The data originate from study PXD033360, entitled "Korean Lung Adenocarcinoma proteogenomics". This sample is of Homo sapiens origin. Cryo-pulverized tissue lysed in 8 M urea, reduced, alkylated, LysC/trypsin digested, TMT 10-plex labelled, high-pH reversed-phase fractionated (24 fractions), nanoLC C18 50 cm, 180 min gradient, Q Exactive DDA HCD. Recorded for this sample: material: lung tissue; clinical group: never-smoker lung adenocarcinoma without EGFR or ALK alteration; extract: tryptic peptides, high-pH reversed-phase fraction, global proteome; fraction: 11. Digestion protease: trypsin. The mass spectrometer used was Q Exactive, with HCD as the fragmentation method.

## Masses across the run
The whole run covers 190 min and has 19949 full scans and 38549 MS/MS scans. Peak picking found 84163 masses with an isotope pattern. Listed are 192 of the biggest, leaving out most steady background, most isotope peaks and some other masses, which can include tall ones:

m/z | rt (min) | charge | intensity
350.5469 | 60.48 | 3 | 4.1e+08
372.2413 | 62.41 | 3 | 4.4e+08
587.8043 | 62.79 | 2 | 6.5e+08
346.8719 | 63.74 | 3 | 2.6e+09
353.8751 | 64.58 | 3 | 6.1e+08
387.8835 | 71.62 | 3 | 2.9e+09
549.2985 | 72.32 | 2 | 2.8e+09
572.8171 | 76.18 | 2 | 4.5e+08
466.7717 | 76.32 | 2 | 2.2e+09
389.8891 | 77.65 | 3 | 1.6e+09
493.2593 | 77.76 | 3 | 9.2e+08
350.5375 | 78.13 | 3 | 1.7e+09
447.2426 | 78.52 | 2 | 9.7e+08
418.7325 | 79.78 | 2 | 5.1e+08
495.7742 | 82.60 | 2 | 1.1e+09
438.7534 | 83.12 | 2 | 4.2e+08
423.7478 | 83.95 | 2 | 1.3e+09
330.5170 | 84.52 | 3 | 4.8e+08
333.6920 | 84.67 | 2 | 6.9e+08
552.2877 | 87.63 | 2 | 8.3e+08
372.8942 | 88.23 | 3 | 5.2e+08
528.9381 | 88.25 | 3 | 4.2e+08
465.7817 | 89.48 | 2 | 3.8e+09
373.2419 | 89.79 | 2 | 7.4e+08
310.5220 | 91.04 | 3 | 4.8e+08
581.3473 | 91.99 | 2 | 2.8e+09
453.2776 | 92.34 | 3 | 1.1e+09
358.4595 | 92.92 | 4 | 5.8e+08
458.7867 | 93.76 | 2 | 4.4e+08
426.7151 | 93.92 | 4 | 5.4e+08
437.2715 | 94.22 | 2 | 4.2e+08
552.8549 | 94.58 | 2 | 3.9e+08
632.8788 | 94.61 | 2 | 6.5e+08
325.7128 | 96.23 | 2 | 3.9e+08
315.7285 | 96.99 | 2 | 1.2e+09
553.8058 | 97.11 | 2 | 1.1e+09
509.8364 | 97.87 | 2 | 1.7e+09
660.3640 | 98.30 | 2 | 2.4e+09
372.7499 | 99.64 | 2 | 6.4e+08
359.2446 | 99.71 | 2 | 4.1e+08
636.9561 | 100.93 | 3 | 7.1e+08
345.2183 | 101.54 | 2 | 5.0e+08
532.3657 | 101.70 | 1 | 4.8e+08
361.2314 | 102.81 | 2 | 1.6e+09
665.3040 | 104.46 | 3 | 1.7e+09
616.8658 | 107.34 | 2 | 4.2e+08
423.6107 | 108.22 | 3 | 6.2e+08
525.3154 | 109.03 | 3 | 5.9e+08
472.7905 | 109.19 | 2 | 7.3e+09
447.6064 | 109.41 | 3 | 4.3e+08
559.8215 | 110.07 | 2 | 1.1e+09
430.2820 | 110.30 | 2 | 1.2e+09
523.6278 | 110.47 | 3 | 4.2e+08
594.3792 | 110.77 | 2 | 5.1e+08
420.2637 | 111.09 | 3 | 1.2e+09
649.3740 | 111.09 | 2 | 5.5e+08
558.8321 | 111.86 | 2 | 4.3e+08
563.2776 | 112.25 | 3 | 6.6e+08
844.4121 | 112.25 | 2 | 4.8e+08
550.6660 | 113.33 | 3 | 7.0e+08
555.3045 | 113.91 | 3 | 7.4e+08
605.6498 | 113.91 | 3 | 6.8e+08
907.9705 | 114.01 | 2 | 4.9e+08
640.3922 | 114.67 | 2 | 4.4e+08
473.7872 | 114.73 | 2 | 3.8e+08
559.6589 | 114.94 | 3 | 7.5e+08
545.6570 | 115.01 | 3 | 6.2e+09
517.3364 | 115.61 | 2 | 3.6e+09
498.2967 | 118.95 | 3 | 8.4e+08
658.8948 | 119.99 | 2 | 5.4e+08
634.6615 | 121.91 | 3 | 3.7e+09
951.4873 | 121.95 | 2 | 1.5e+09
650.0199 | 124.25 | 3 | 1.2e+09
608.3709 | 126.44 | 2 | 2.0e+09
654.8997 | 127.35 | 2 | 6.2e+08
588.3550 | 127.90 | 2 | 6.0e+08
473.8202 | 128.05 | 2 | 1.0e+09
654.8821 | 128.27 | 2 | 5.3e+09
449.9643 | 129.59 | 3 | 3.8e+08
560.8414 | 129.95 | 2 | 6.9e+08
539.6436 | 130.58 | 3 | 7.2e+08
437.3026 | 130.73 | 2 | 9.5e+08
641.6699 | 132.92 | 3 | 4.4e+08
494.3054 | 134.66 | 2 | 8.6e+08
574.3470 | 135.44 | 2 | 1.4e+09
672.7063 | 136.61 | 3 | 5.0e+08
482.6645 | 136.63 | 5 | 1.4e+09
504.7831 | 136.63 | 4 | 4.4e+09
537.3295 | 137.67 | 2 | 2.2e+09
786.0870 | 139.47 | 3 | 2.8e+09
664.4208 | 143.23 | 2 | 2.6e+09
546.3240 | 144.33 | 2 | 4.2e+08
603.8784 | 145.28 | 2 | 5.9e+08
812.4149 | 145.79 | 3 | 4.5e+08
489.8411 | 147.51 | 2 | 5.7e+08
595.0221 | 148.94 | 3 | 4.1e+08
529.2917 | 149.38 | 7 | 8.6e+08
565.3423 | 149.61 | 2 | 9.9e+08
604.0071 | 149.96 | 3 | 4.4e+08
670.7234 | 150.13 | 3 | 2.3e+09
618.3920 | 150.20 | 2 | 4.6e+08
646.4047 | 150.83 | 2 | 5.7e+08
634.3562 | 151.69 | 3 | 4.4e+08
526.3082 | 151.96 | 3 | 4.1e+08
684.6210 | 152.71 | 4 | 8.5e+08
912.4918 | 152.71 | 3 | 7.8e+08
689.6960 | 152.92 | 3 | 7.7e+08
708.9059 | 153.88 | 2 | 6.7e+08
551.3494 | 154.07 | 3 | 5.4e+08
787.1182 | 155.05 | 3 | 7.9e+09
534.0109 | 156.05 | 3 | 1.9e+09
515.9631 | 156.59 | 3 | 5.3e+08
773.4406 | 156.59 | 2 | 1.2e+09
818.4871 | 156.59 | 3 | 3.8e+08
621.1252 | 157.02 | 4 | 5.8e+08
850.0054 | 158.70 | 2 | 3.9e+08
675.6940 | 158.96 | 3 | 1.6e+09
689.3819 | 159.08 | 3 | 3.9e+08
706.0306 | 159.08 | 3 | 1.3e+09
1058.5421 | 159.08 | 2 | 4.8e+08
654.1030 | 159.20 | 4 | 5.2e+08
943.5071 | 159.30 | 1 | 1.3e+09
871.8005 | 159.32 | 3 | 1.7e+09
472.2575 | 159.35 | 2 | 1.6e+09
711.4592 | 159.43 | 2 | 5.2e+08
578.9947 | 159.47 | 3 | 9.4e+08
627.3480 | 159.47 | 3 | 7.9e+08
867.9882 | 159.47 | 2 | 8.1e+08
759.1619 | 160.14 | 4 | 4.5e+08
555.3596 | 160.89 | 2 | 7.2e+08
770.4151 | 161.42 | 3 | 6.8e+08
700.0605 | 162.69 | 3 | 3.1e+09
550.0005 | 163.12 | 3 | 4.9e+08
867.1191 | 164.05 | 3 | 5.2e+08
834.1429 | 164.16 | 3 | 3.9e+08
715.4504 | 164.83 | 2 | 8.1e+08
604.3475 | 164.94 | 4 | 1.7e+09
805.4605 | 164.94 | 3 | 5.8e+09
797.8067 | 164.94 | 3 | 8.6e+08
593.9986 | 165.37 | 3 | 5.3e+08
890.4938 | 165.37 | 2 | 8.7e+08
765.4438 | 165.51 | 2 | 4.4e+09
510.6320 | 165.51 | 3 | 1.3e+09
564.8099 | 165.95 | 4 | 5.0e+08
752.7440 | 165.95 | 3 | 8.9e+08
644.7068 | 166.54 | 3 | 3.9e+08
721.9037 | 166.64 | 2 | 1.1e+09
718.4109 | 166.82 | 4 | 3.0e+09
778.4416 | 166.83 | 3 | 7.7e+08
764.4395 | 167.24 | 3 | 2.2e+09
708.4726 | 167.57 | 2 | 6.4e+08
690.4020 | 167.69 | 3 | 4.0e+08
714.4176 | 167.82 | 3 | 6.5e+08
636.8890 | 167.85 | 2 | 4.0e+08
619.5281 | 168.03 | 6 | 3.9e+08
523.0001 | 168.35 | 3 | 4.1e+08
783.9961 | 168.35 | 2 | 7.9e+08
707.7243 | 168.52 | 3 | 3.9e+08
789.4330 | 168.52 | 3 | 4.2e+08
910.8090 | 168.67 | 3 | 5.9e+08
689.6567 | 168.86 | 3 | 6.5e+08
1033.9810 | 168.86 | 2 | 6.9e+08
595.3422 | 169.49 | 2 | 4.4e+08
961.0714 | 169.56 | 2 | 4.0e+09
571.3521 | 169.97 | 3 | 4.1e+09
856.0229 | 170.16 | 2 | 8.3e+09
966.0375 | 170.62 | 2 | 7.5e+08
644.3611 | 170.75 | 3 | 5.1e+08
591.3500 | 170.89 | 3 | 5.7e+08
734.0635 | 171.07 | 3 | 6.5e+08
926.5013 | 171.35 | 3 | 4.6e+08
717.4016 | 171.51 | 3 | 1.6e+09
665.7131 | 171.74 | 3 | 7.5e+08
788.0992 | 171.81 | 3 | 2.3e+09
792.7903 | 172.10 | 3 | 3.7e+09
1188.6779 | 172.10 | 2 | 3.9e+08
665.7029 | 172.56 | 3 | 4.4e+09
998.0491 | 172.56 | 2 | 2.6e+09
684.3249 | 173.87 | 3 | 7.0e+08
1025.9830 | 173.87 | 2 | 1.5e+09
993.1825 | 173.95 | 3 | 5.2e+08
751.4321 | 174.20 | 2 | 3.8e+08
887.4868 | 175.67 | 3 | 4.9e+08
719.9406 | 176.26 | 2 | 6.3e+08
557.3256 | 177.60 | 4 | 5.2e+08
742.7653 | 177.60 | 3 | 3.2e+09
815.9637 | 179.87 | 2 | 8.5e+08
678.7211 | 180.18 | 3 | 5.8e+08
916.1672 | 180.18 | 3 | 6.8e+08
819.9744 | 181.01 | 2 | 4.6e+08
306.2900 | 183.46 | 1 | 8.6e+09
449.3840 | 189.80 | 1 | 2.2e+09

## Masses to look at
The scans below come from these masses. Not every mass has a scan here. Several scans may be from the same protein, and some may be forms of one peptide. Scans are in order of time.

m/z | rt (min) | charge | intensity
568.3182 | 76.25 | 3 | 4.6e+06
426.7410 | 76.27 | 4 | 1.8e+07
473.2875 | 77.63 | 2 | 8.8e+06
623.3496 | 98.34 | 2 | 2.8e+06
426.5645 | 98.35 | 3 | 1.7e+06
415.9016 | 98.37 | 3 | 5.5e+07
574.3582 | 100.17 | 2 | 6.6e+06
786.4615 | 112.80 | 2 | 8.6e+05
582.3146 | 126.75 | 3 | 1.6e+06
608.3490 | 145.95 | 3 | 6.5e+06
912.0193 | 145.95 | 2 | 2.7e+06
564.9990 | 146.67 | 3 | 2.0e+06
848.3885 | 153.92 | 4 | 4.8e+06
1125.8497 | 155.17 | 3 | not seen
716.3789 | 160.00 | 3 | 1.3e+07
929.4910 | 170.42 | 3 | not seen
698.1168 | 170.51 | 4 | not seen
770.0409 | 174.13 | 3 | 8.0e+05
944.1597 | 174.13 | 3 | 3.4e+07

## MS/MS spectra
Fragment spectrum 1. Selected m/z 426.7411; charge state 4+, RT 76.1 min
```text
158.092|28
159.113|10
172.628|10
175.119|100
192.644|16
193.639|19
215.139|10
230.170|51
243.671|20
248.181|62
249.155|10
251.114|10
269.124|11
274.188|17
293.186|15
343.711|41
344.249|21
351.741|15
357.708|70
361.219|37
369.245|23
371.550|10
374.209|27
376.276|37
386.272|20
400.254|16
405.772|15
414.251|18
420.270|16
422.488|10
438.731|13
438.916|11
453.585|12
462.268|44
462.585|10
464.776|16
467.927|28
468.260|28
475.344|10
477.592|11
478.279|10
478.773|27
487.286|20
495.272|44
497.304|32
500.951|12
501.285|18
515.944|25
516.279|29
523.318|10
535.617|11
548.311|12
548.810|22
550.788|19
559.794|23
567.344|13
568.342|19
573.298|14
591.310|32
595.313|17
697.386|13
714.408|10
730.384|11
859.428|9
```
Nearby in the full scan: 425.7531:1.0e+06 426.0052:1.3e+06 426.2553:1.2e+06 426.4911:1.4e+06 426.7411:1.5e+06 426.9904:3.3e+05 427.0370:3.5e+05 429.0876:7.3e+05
ID: (+229.16)-RQAEIERETSVR as its M+1 isotope (prob. 0.99)
Marked peaks: y1 +R at 175.119 | y2 +V at 274.188 | y3 +S at 361.219 | y4 +T at 462.268 | y5 +E at 591.310 | y6++ +R at 374.209 | y7++ +E at 438.731 | y8++ +I at 495.272 | y9++ +E at 559.794 | y10++ +A at 595.313 | b1 +(+229.16)-R at 386.272 | b1++ at 193.639 | b3++ +QA at 293.186 | b4 +E at 714.408 | b4++ at 357.708 | b5++ +I at 414.251 | b6++ +E at 478.773 | b7+++ +R at 371.550 | y1-NH3 at 158.092 | y5-H2O at 573.298 | y6-NH3 at 730.384 | y7-NH3 at 859.428 | y9-H2O++ at 550.788 | b2-NH3 at 497.304 | b2-NH3++ at 249.155 | b3-NH3 at 568.342 | b4-NH3 at 697.386 | b7-NH3++ at 548.311 | tag ion at 230.170 | b7-NH3++ 13C at 548.810

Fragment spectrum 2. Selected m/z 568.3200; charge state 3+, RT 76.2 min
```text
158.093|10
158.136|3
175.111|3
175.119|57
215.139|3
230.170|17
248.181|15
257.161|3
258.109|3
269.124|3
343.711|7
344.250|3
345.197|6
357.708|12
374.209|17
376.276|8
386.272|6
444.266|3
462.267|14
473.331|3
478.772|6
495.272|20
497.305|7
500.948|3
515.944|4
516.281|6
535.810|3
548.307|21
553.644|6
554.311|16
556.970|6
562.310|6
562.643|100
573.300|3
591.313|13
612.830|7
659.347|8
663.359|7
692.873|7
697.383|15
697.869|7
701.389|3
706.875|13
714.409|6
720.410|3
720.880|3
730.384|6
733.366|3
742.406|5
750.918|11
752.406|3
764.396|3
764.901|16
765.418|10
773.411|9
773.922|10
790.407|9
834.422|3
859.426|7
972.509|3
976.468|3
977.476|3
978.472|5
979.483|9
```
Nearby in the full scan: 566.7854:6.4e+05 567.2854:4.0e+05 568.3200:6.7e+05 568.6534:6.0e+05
ID: (+229.16)-RQAEIERETSVR (prob. 0.98)
Marked peaks: y1 +R at 175.119 | y4 +TSV at 462.267 | y5 +E at 591.313 | y6++ +R at 374.209 | y8++ +IE at 495.272 | y11++ +QAE at 659.347 | b1 +(+229.16)-R at 386.272 | b4 +QAE at 714.409 | b4++ at 357.708 | b6++ +IE at 478.772 | y1-NH3 at 158.093 | y2-NH3 at 257.161 | y5-H2O at 573.300 | y6-NH3 at 730.384 | y7-NH3 at 859.426 | y8-NH3 at 972.509 | b2-NH3 at 497.305 | b4-NH3 at 697.383 | b7-NH3++ at 548.307 | b8-NH3++ at 612.830 | b9-NH3++ at 663.359 | b10-NH3++ at 706.875 | precursor-H2O+++ at 562.310 | precursor-NH3+++ at 562.643 | tag ion at 230.170

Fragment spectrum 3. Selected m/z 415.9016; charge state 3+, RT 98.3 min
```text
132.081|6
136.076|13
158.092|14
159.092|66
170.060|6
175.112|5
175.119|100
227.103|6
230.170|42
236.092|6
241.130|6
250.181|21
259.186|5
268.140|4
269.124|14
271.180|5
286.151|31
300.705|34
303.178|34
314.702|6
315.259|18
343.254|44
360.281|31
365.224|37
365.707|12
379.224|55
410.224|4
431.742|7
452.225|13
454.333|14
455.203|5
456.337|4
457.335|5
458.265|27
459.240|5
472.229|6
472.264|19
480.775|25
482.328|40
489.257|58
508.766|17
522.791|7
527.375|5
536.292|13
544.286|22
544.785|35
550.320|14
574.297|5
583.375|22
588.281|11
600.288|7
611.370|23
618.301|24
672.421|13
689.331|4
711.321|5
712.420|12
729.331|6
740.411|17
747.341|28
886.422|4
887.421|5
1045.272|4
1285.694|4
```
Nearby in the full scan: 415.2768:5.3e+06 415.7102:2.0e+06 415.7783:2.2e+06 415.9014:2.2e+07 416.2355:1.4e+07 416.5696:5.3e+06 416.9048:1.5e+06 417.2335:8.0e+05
ID: (+229.16)-LREEWQR (prob. 0.99)
Marked peaks: y1 +R at 175.119 | y2 +Q at 303.178 | y3 +W at 489.257 | y4 +E at 618.301 | y5 +E at 747.341 | y6++ +R at 452.225 | b1 +(+229.16)-L at 343.254 | b2++ +R at 250.181 | b3++ +E at 314.702 | b4++ +E at 379.224 | b5++ +W at 472.264 | b6++ +Q at 536.292 | y1-NH3 at 158.092 | y2-NH3 at 286.151 | y3-NH3 at 472.229 | y4-H2O at 600.288 | y5-H2O at 729.331 | y6-NH3 at 886.422 | b2-NH3 at 482.328 | b3-NH3 at 611.370 | b4-NH3 at 740.411 | a1 at 315.259 | precursor-NH3+++ at 410.224 | Imm-W at 159.092 | tag ion at 230.170 | y6-NH3 13C at 887.421

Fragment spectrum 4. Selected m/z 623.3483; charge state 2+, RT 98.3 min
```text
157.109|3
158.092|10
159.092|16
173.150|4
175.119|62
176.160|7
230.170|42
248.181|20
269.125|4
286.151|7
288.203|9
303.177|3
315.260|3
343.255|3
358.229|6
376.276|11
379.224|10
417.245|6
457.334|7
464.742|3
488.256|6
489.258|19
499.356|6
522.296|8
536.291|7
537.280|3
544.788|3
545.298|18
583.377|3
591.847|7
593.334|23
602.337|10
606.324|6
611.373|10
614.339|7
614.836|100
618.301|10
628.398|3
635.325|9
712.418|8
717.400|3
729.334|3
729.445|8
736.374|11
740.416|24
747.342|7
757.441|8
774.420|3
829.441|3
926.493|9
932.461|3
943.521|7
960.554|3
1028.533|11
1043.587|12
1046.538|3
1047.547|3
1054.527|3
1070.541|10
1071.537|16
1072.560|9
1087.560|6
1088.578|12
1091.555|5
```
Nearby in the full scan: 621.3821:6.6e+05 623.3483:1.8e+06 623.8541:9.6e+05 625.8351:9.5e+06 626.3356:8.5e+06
The same neutral mass as scan 3, at another charge and at about the same time. Shared peaks include that scan's b1, b4++, b6++, y1, y2, y3, y4 and y5.
ID: (+229.16)-LREEWQR (prob. 0.99)
Marked peaks: y1 +R at 175.119 | y2 +Q at 303.177 | y3 +W at 489.258 | y4 +E at 618.301 | y5 +E at 747.342 | b1 +(+229.16)-L at 343.255 | b2 +R at 499.356 | b3 +E at 628.398 | b4 +E at 757.441 | b4++ at 379.224 | b5 +W at 943.521 | b6++ +Q at 536.291 | y1-H2O at 157.109 | y1-NH3 at 158.092 | y2-NH3 at 286.151 | y5-H2O at 729.334 | b3-NH3 at 611.373 | b4-NH3 at 740.416 | b5-NH3 at 926.493 | a1 at 315.260 | a4 at 729.445 | precursor-H2O++ at 614.339 | precursor-NH3++ at 614.836 | Imm-W at 159.092 | tag ion at 230.170

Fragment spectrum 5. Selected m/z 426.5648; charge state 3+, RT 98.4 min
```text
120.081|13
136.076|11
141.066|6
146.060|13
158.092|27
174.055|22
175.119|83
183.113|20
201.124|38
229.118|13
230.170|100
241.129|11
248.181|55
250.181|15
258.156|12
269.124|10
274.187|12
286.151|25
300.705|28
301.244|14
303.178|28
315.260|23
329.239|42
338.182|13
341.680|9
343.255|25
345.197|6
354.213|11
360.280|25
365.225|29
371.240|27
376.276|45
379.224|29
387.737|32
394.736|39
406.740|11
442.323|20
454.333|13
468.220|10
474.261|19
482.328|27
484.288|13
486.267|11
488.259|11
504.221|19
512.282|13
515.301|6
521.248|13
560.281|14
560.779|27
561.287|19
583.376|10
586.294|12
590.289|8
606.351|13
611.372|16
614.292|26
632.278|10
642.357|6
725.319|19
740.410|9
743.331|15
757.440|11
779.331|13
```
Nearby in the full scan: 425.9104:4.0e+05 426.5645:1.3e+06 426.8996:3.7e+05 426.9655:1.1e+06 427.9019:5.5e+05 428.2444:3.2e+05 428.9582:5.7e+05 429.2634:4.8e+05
Compared with scan 3, the neutral mass is about 31.99 Da heavier. Recurring here: scan 3's b1, b2++, b4++, y1 and y2. Moved by the same mass, divided by the ion's charge: that scan's b5++ to 488.259, y3 to 521.248, y5 to 779.331, y6++ to 468.220.
ID: (+229.16)-LREEW(+31.99)QR (prob. 0.90)
Marked peaks: y1 +R at 175.119 | y2 +Q at 303.178 | y3 +W(+31.99) at 521.248 | y5 +EE at 779.331 | y6++ +R at 468.220 | b1 +(+229.16)-L at 343.255 | b2++ +R at 250.181 | b4 +EE at 757.440 | b4++ at 379.224 | b5++ +W(+31.99) at 488.259 | y1-NH3 at 158.092 | y2-NH3 at 286.151 | y3-NH3 at 504.221 | y4-H2O at 632.278 | b2-NH3 at 482.328 | b3-NH3 at 611.372 | b4-NH3 at 740.410 | a1 at 315.260 | tag ion at 230.170

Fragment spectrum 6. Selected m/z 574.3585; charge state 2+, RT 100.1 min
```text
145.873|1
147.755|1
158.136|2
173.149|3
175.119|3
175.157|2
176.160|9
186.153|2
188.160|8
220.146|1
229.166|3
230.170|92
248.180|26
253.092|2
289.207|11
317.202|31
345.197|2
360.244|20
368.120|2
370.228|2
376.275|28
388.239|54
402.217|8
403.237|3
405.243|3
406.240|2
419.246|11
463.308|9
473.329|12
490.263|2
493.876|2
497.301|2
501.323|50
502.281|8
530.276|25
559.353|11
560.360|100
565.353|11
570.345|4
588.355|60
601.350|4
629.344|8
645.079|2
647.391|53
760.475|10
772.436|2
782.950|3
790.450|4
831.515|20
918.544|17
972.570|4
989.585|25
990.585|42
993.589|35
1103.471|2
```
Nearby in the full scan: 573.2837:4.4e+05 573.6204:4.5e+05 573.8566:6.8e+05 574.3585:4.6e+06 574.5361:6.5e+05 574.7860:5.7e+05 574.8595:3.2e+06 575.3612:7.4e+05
ID: (+229.16)-SALSPSK(+229.16) (prob. 0.99)
Marked peaks: y1 +K(+229.16) at 376.275 | y2 +S at 463.308 | y3 +P at 560.360 | y4 +S at 647.391 | y5 +L at 760.475 | y6 +A at 831.515 | b1 +(+229.16)-S at 317.202 | b2 +A at 388.239 | b3 +L at 501.323 | b4 +S at 588.355 | b6 +PS at 772.436 | b2-H2O at 370.228 | b4-H2O at 570.345 | a1 at 289.207 | a2 at 360.244 | a3 at 473.329 | precursor-H2O++ at 565.353 | tag ion at 230.170

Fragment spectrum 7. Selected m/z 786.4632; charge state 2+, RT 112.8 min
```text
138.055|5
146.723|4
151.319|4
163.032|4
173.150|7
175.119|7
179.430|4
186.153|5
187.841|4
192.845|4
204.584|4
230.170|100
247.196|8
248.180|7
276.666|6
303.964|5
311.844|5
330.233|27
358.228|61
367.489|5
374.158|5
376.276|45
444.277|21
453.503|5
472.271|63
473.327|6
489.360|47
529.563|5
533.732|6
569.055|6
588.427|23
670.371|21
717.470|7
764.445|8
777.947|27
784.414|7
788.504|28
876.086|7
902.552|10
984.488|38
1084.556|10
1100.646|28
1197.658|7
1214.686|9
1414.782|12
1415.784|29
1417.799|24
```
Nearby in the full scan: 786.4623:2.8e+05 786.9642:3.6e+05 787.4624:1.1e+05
ID: (+229.16)-QNPTNAEVLK(+229.16) (prob. 0.99)
Marked peaks: y1 +K(+229.16) at 376.276 | y2 +L at 489.360 | y3 +V at 588.427 | y4 +E at 717.470 | y5 +A at 788.504 | y6 +N at 902.552 | y8 +PT at 1100.646 | y9 +N at 1214.686 | b1 +(+229.16)-Q at 358.228 | b2 +N at 472.271 | b4 +PT at 670.371 | b5 +N at 784.414 | b7 +AE at 984.488 | y9-NH3 at 1197.658 | a1 at 330.233 | a2 at 444.277 | precursor-NH3++ at 777.947 | tag ion at 230.170

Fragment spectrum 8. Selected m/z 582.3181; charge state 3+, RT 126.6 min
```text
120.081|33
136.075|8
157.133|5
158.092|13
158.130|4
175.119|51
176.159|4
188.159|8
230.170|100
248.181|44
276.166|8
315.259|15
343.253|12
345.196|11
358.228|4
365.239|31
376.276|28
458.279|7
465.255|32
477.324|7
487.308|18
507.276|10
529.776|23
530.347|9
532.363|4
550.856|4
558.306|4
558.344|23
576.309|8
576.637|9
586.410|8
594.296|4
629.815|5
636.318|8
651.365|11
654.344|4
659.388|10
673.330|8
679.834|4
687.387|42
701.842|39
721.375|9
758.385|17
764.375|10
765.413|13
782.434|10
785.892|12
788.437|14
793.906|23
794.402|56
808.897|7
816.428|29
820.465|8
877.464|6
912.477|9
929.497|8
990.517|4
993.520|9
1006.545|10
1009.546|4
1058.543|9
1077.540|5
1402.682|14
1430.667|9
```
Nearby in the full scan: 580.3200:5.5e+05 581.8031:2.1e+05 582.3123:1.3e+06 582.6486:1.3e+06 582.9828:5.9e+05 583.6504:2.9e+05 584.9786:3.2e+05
ID: unidentified

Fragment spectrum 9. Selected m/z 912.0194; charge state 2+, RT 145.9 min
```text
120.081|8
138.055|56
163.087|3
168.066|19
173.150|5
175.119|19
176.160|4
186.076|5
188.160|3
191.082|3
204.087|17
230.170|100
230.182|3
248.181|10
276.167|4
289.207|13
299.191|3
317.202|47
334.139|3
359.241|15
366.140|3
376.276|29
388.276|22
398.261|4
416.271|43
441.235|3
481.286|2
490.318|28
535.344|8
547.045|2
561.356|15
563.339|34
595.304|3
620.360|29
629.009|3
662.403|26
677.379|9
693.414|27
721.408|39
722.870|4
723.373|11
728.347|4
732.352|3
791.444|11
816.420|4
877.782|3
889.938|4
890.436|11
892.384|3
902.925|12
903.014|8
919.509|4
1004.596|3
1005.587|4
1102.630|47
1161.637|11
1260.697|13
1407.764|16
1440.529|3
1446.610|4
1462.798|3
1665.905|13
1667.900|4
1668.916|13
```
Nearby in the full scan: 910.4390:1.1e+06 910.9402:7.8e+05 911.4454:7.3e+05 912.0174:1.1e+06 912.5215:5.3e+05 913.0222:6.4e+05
ID: (+229.16)-SVFGTPTLETANK(+229.16) (prob. 0.99)
Marked peaks: y1 +K(+229.16) at 376.276 | y2 +N at 490.318 | y3 +A at 561.356 | y4 +T at 662.403 | y5 +E at 791.444 | y8 +PTL at 1102.630 | y10 +GT at 1260.697 | y11 +F at 1407.764 | b1 +(+229.16)-S at 317.202 | b2 +V at 416.271 | b3 +F at 563.339 | b4 +G at 620.360 | b5 +T at 721.408 | b7 +PT at 919.509 | b9 +LE at 1161.637 | b2-H2O at 398.261 | a1 at 289.207 | a2 at 388.276 | a3 at 535.344 | a5 at 693.414 | precursor-H2O++ at 903.014 | PTLE internal at 441.235 | Imm-F at 120.081 | tag ion at 230.170

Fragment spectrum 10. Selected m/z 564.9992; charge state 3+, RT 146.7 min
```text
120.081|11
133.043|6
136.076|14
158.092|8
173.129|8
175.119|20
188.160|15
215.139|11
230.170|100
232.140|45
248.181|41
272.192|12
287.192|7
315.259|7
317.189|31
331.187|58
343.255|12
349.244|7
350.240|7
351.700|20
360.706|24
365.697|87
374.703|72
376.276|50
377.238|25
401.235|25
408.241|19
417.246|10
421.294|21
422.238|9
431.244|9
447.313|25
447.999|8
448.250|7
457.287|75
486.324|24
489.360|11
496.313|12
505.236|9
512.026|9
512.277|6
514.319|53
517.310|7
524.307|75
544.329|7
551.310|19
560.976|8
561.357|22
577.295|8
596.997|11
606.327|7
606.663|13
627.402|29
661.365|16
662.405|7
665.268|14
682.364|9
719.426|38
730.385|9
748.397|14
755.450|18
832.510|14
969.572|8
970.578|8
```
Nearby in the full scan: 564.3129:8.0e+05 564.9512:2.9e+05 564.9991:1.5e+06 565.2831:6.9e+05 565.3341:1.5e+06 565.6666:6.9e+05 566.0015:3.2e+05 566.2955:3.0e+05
ID: (+229.16)-FFHSLLGTNAK(+229.16) (prob. 0.99)
Marked peaks: y1 +K(+229.16) at 376.276 | y2 +A at 447.313 | y3 +N at 561.357 | y4 +T at 662.405 | y5 +G at 719.426 | y6 +L at 832.510 | b1 +(+229.16)-F at 377.238 | b2 +F at 524.307 | b3 +H at 661.365 | b3++ at 331.187 | b4 +S at 748.397 | b4++ at 374.703 | b5++ +L at 431.244 | y3-NH3 at 544.329 | y5-NH3++ at 351.700 | y6-NH3++ at 408.241 | b4-H2O at 730.385 | b4-H2O++ at 365.697 | b5-H2O++ at 422.238 | a1 at 349.244 | a2 at 496.313 | Imm-F at 120.081 | tag ion at 230.170

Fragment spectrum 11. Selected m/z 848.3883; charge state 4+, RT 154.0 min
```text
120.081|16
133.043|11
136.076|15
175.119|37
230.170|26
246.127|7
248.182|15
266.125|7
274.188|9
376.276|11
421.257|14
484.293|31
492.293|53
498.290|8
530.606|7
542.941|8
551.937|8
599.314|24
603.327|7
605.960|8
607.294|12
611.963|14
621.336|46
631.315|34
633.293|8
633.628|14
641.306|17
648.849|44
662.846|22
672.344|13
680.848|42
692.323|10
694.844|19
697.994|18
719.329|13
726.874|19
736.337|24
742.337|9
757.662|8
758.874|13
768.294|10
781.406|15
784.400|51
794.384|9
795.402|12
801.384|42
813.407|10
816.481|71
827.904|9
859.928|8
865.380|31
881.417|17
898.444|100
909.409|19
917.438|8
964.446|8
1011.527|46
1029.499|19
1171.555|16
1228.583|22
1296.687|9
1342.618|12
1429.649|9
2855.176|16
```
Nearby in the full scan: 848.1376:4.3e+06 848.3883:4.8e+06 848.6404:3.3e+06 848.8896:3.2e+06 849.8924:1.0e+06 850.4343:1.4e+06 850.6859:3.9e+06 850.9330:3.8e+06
ID: (+229.16)-M(+15.99)TEEEVEM(+15.99)LVAGHEDSNGC(+57.02)INYEAFVR (prob. 0.90)
Marked peaks: y1 +R at 175.119 | y2 +V at 274.188 | y3 +F at 421.257 | y4 +A at 492.293 | y5 +E at 621.336 | y6 +Y at 784.400 | y7 +N at 898.444 | y8 +I at 1011.527 | y9 +C(+57.02) at 1171.555 | y10 +G at 1228.583 | y11 +N at 1342.618 | y12 +S at 1429.649 | b3 +(+229.16)-M(+15.99)TE at 607.294 | b4 +E at 736.337 | b5 +E at 865.380 | b6 +V at 964.446 | y5-H2O at 603.327 | y7-NH3 at 881.417 | b4-CH4SO at 672.344 | b5-CH4SO at 801.384 | b7-CH4SO at 1029.499 | AGH internal at 266.125 | Imm-F at 120.081 | Imm-C(cam) at 133.043 | Imm-Y at 136.076 | tag ion at 230.170

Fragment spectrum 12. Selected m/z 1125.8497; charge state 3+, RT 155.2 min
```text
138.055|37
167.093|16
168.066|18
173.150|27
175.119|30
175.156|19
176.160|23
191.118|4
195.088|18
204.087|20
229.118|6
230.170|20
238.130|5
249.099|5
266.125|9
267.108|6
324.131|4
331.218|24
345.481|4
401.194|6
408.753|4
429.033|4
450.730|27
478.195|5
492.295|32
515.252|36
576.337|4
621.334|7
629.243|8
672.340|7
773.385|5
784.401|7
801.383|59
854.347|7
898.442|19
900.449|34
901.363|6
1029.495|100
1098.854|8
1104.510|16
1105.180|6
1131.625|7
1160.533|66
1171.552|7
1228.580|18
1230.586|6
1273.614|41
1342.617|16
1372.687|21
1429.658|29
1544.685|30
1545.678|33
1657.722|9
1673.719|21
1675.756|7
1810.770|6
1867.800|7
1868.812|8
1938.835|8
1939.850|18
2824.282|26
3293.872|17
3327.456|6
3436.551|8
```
ID: (+229.16)-M(+15.99)TEEEVEMLVAGHEDSNGC(+57.02)INYEAFVR as its M+1 isotope (prob. 0.65); or (+229.16)-MTEEEVEM(+15.99)LVAGHEDSNGC(+57.02)INYEAFVR as its M+1 isotope (prob. 0.30)
Same sequence; the site is what is uncertain.
Marked peaks, assuming the first: y1 +R at 175.119 | y4 +AFV at 492.295 | y5 +E at 621.334 | y6 +Y at 784.401 | y7 +N at 898.442 | y9 +C(+57.02)I at 1171.552 | y10 +G at 1228.580 | y11 +N at 1342.617 | y12 +S at 1429.658 | y13 +D at 1544.685 | y14 +E at 1673.719 | y15 +H at 1810.770 | y16 +G at 1867.800 | y17 +A at 1938.835 | b4-CH4SO at 672.340 | b5-CH4SO at 801.383 | b6-CH4SO at 900.449 | b7-CH4SO at 1029.495 | b8-CH4SO at 1160.533 | b9-CH4SO at 1273.614 | b10-CH4SO at 1372.687 | AGH internal at 266.125 | GHE internal at 324.131 | NYEA internal at 478.195 | tag ion at 230.170 | y13 13C at 1545.678 | y16 13C at 1868.812 | y17 13C at 1939.850

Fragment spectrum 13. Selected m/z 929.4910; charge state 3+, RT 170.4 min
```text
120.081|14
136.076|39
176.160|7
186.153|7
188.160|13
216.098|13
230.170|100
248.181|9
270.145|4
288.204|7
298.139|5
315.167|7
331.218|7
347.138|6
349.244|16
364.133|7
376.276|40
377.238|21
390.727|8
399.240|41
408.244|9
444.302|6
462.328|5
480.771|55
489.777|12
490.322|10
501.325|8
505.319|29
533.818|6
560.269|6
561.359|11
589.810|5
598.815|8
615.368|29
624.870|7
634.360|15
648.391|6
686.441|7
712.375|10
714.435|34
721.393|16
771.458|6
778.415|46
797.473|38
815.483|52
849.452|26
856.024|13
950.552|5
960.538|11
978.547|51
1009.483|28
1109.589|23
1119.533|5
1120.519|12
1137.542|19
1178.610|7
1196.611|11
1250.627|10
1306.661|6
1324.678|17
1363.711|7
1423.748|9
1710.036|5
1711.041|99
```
ID: (+229.16)-TLGNVTYMSQVLIQC(+57.02)AGSEEK(+229.16) (prob. 0.99)
Marked peaks: y1 +K(+229.16) at 376.276 | y2 +E at 505.319 | y3 +E at 634.360 | y4 +S at 721.393 | y5 +G at 778.415 | y6 +A at 849.452 | y7 +C(+57.02) at 1009.483 | y8 +Q at 1137.542 | y9 +I at 1250.627 | y10 +L at 1363.711 | b1 +(+229.16)-T at 331.218 | b2 +L at 444.302 | b3 +G at 501.325 | b4 +N at 615.368 | b5 +V at 714.435 | b6 +T at 815.483 | b7 +Y at 978.547 | b8 +M at 1109.589 | b9 +S at 1196.611 | b10 +Q at 1324.678 | b11 +V at 1423.748 | y8-H2O at 1119.533 | y8-NH3 at 1120.519 | y8-H2O++ at 560.269 | b6-H2O at 797.473 | b7-H2O at 960.538 | b9-H2O at 1178.610 | b10-H2O at 1306.661 | a5 at 686.441 | a7 at 950.552 | SQ internal at 216.098 | NVT internal at 315.167 | MSQ internal at 347.138 | Imm-Y at 136.076 | tag ion at 230.170

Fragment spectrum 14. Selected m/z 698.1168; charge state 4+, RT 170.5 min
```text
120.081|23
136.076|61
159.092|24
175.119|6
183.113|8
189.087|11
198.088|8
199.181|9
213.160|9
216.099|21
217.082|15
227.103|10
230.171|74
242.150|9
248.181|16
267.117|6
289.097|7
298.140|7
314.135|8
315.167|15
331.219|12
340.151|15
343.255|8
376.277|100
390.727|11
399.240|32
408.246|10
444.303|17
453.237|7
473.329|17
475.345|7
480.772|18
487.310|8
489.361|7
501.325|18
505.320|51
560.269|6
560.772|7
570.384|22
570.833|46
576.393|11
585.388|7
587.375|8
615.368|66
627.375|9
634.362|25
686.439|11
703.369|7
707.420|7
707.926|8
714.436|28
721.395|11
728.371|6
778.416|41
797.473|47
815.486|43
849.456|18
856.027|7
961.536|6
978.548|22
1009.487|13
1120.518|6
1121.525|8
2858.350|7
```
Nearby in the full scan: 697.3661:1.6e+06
ID: (+229.16)-TLGNVTYMSQVLIQC(+57.02)AGSEEK(+229.16) as its M+3 isotope (prob. 0.75); or (+229.16)-TLGNVTYMSQ(+0.98)VLIQC(+57.02)AGSEEK(+229.16) as its M+2 isotope (prob. 0.15); or (+229.16)-TLGNVTYMSQVLIQ(+0.98)C(+57.02)AGSEEK(+229.16) as its M+2 isotope (prob. 0.10)
The extra dalton could be deamidation or an isotope peak.
Marked peaks, assuming the first: y1 +K(+229.16) at 376.277 | y2 +E at 505.320 | y3 +E at 634.362 | y4 +S at 721.395 | y5 +G at 778.416 | y6 +A at 849.456 | y7 +C(+57.02) at 1009.487 | b1 +(+229.16)-T at 331.219 | b2 +L at 444.303 | b3 +G at 501.325 | b4 +N at 615.368 | b5 +V at 714.436 | b6 +T at 815.486 | b7 +Y at 978.548 | y2-H2O at 487.310 | y8-NH3 at 1120.518 | y8-H2O++ at 560.269 | b6-H2O at 797.473 | a3 at 473.329 | a4 at 587.375 | a5 at 686.439 | SE-CO internal at 189.087 | SQ-H2O internal at 198.088 | VL internal at 213.160 | SQ internal at 216.099 | SE internal at 217.082 | IQ internal at 242.150 | QC(+57.02) internal at 289.097 | NVT internal at 315.167 | Imm-Y at 136.076 | tag ion at 230.171 | y8-H2O++ 13C at 560.772 | y8-NH3 13C at 1121.525

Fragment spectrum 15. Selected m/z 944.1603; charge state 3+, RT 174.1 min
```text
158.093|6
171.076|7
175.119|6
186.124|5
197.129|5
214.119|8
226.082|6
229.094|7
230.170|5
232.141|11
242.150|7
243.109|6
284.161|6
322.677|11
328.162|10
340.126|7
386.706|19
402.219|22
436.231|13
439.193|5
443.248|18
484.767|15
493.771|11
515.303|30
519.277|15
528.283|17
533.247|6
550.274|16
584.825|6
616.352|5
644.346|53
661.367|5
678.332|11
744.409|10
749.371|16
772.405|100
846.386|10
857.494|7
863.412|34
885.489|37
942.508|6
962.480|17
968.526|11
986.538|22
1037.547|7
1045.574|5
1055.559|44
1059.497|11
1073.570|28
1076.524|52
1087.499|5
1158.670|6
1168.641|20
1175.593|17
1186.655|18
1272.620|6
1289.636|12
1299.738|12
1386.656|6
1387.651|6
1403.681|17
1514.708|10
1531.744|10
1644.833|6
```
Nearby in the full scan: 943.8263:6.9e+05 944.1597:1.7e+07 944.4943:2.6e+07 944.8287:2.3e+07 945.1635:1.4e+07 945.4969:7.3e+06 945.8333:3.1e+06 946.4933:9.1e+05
ID: (+229.16)-GDLEQLTSLLQNNVNVNAQNGFGR (prob. 0.99)
Marked peaks: y1 +R at 175.119 | y2 +G at 232.141 | y4 +GF at 436.231 | y5 +N at 550.274 | y6 +Q at 678.332 | y7 +A at 749.371 | y8 +N at 863.412 | y9 +V at 962.480 | y10 +N at 1076.524 | y11 +V at 1175.593 | y12 +N at 1289.636 | y13 +N at 1403.681 | y14 +Q at 1531.744 | y15 +L at 1644.833 | b2 +(+229.16)-GD at 402.219 | b3 +L at 515.303 | b4 +E at 644.346 | b5 +Q at 772.405 | b6 +L at 885.489 | b7 +T at 986.538 | b8 +S at 1073.570 | b9 +L at 1186.655 | b10 +L at 1299.738 | y1-NH3 at 158.093 | y5-NH3 at 533.247 | y8-NH3 at 846.386 | y10-NH3 at 1059.497 | y13-NH3 at 1386.656 | y14-NH3 at 1514.708 | b7-H2O at 968.526 | b8-H2O at 1055.559 | b9-H2O at 1168.641 | a4 at 616.352 | a5 at 744.409 | a6 at 857.494 | a8 at 1045.574 | NV-CO internal at 186.124 | NV internal at 214.119 | NN internal at 229.094 | QL internal at 242.150 | QN internal at 243.109 | NNV internal at 328.162 | tag ion at 230.170 | y13-NH3 13C at 1387.651

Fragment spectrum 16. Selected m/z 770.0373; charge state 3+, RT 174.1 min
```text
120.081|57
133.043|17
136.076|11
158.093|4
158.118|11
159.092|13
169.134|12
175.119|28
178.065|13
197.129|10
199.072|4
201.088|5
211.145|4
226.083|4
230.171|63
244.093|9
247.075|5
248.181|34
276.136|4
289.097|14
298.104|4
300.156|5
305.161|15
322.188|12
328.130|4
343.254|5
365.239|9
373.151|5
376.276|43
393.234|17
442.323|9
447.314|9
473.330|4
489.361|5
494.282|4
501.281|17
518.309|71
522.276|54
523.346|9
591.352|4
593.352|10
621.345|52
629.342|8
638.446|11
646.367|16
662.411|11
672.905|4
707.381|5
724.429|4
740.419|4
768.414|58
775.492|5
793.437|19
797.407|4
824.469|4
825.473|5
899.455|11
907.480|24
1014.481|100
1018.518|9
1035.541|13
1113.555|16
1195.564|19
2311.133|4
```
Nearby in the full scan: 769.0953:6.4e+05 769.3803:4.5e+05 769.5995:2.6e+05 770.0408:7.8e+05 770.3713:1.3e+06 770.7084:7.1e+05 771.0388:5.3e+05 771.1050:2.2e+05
ID: (+229.16)-YEVFMDVC(+57.02)QNFQPVFR (prob. 0.99)
Marked peaks: y1 +R at 175.119 | y2 +F at 322.188 | y4 +PV at 518.309 | y5 +Q at 646.367 | y6 +F at 793.437 | y7 +N at 907.480 | y8 +Q at 1035.541 | y9 +C(+57.02) at 1195.564 | b1 +(+229.16)-Y at 393.234 | b2 +E at 522.276 | b3 +V at 621.345 | b4 +F at 768.414 | b5 +M at 899.455 | b6 +D at 1014.481 | b7 +V at 1113.555 | y1-NH3 at 158.093 | y2-NH3 at 305.161 | y4-NH3 at 501.281 | y5-NH3 at 629.342 | y8-NH3 at 1018.518 | a1 at 365.239 | a2 at 494.282 | a3 at 593.352 | a4 at 740.419 | PV-CO internal at 169.134 | PV internal at 197.129 | MD internal at 247.075 | FQ internal at 276.136 | C(+57.02)Q internal at 289.097 | Imm-F at 120.081 | Imm-C(cam) at 133.043 | Imm-Y at 136.076 | tag ion at 230.171

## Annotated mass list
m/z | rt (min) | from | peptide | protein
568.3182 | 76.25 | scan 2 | (+229.16)-RQAEIERETSVR | LMO7
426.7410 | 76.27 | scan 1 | (+229.16)-RQAEIERETSVR as its M+1 isotope | LMO7
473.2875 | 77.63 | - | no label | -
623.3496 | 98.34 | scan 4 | (+229.16)-LREEWQR | LMO7
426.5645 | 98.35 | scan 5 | (+229.16)-LREEW(+31.99)QR | LMO7
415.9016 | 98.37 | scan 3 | (+229.16)-LREEWQR | LMO7
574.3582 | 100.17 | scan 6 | (+229.16)-SALSPSK(+229.16) | RANBP2 (or a close relative)
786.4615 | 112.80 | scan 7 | (+229.16)-QNPTNAEVLK(+229.16) | MYL6 (or a close relative)
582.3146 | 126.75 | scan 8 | no label | -
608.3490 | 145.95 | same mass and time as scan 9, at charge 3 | (+229.16)-SVFGTPTLETANK(+229.16) | RANBP2
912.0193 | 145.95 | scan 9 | (+229.16)-SVFGTPTLETANK(+229.16) | RANBP2
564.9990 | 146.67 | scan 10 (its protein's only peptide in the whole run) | (+229.16)-FFHSLLGTNAK(+229.16) | HNMT (rests on one peptide)
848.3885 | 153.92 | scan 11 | (+229.16)-M(+15.99)TEEEVEM(+15.99)LVAGHEDSNGC(+57.02)INYEAFVR | MYL6
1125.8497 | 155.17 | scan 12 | (+229.16)-M(+15.99)TEEEVEMLVAGHEDSNGC(+57.02)INYEAFVR as its M+1 isotope (site uncertain) | MYL6
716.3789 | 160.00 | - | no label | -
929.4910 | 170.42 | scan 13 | (+229.16)-TLGNVTYMSQVLIQC(+57.02)AGSEEK(+229.16) | ARHGEF7
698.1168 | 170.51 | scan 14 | (+229.16)-TLGNVTYMSQVLIQC(+57.02)AGSEEK(+229.16) as its M+3 isotope (uncertain) | ARHGEF7
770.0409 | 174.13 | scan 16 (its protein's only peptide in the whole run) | (+229.16)-YEVFMDVC(+57.02)QNFQPVFR | ATM (rests on one peptide)
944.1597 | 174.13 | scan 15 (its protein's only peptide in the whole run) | (+229.16)-GDLEQLTSLLQNNVNVNAQNGFGR | CDKN2C (rests on one peptide)

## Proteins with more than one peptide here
- Scans 1, 2, 3, 4 and 5: 2 peptides of LIM domain only protein 7 (LMO7, Q8WWI1). These scans cover residues 1256-1262 and 1379-1390 of its 1683 residues.
- Scans 6 and 9: 2 peptides of E3 SUMO-protein ligase RanBP2 (RANBP2, P49792). These scans cover residues 1140-1152 and 2273-2279 of its 3224 residues. 1 of the peptides could also come from a close relative.
- Scans 7, 11 and 12: 2 peptides of Myosin light polypeptide 6 (MYL6, P60660). These scans cover residues 41-50 and 120-146 of its 151 residues. 1 of the peptides could also come from a close relative.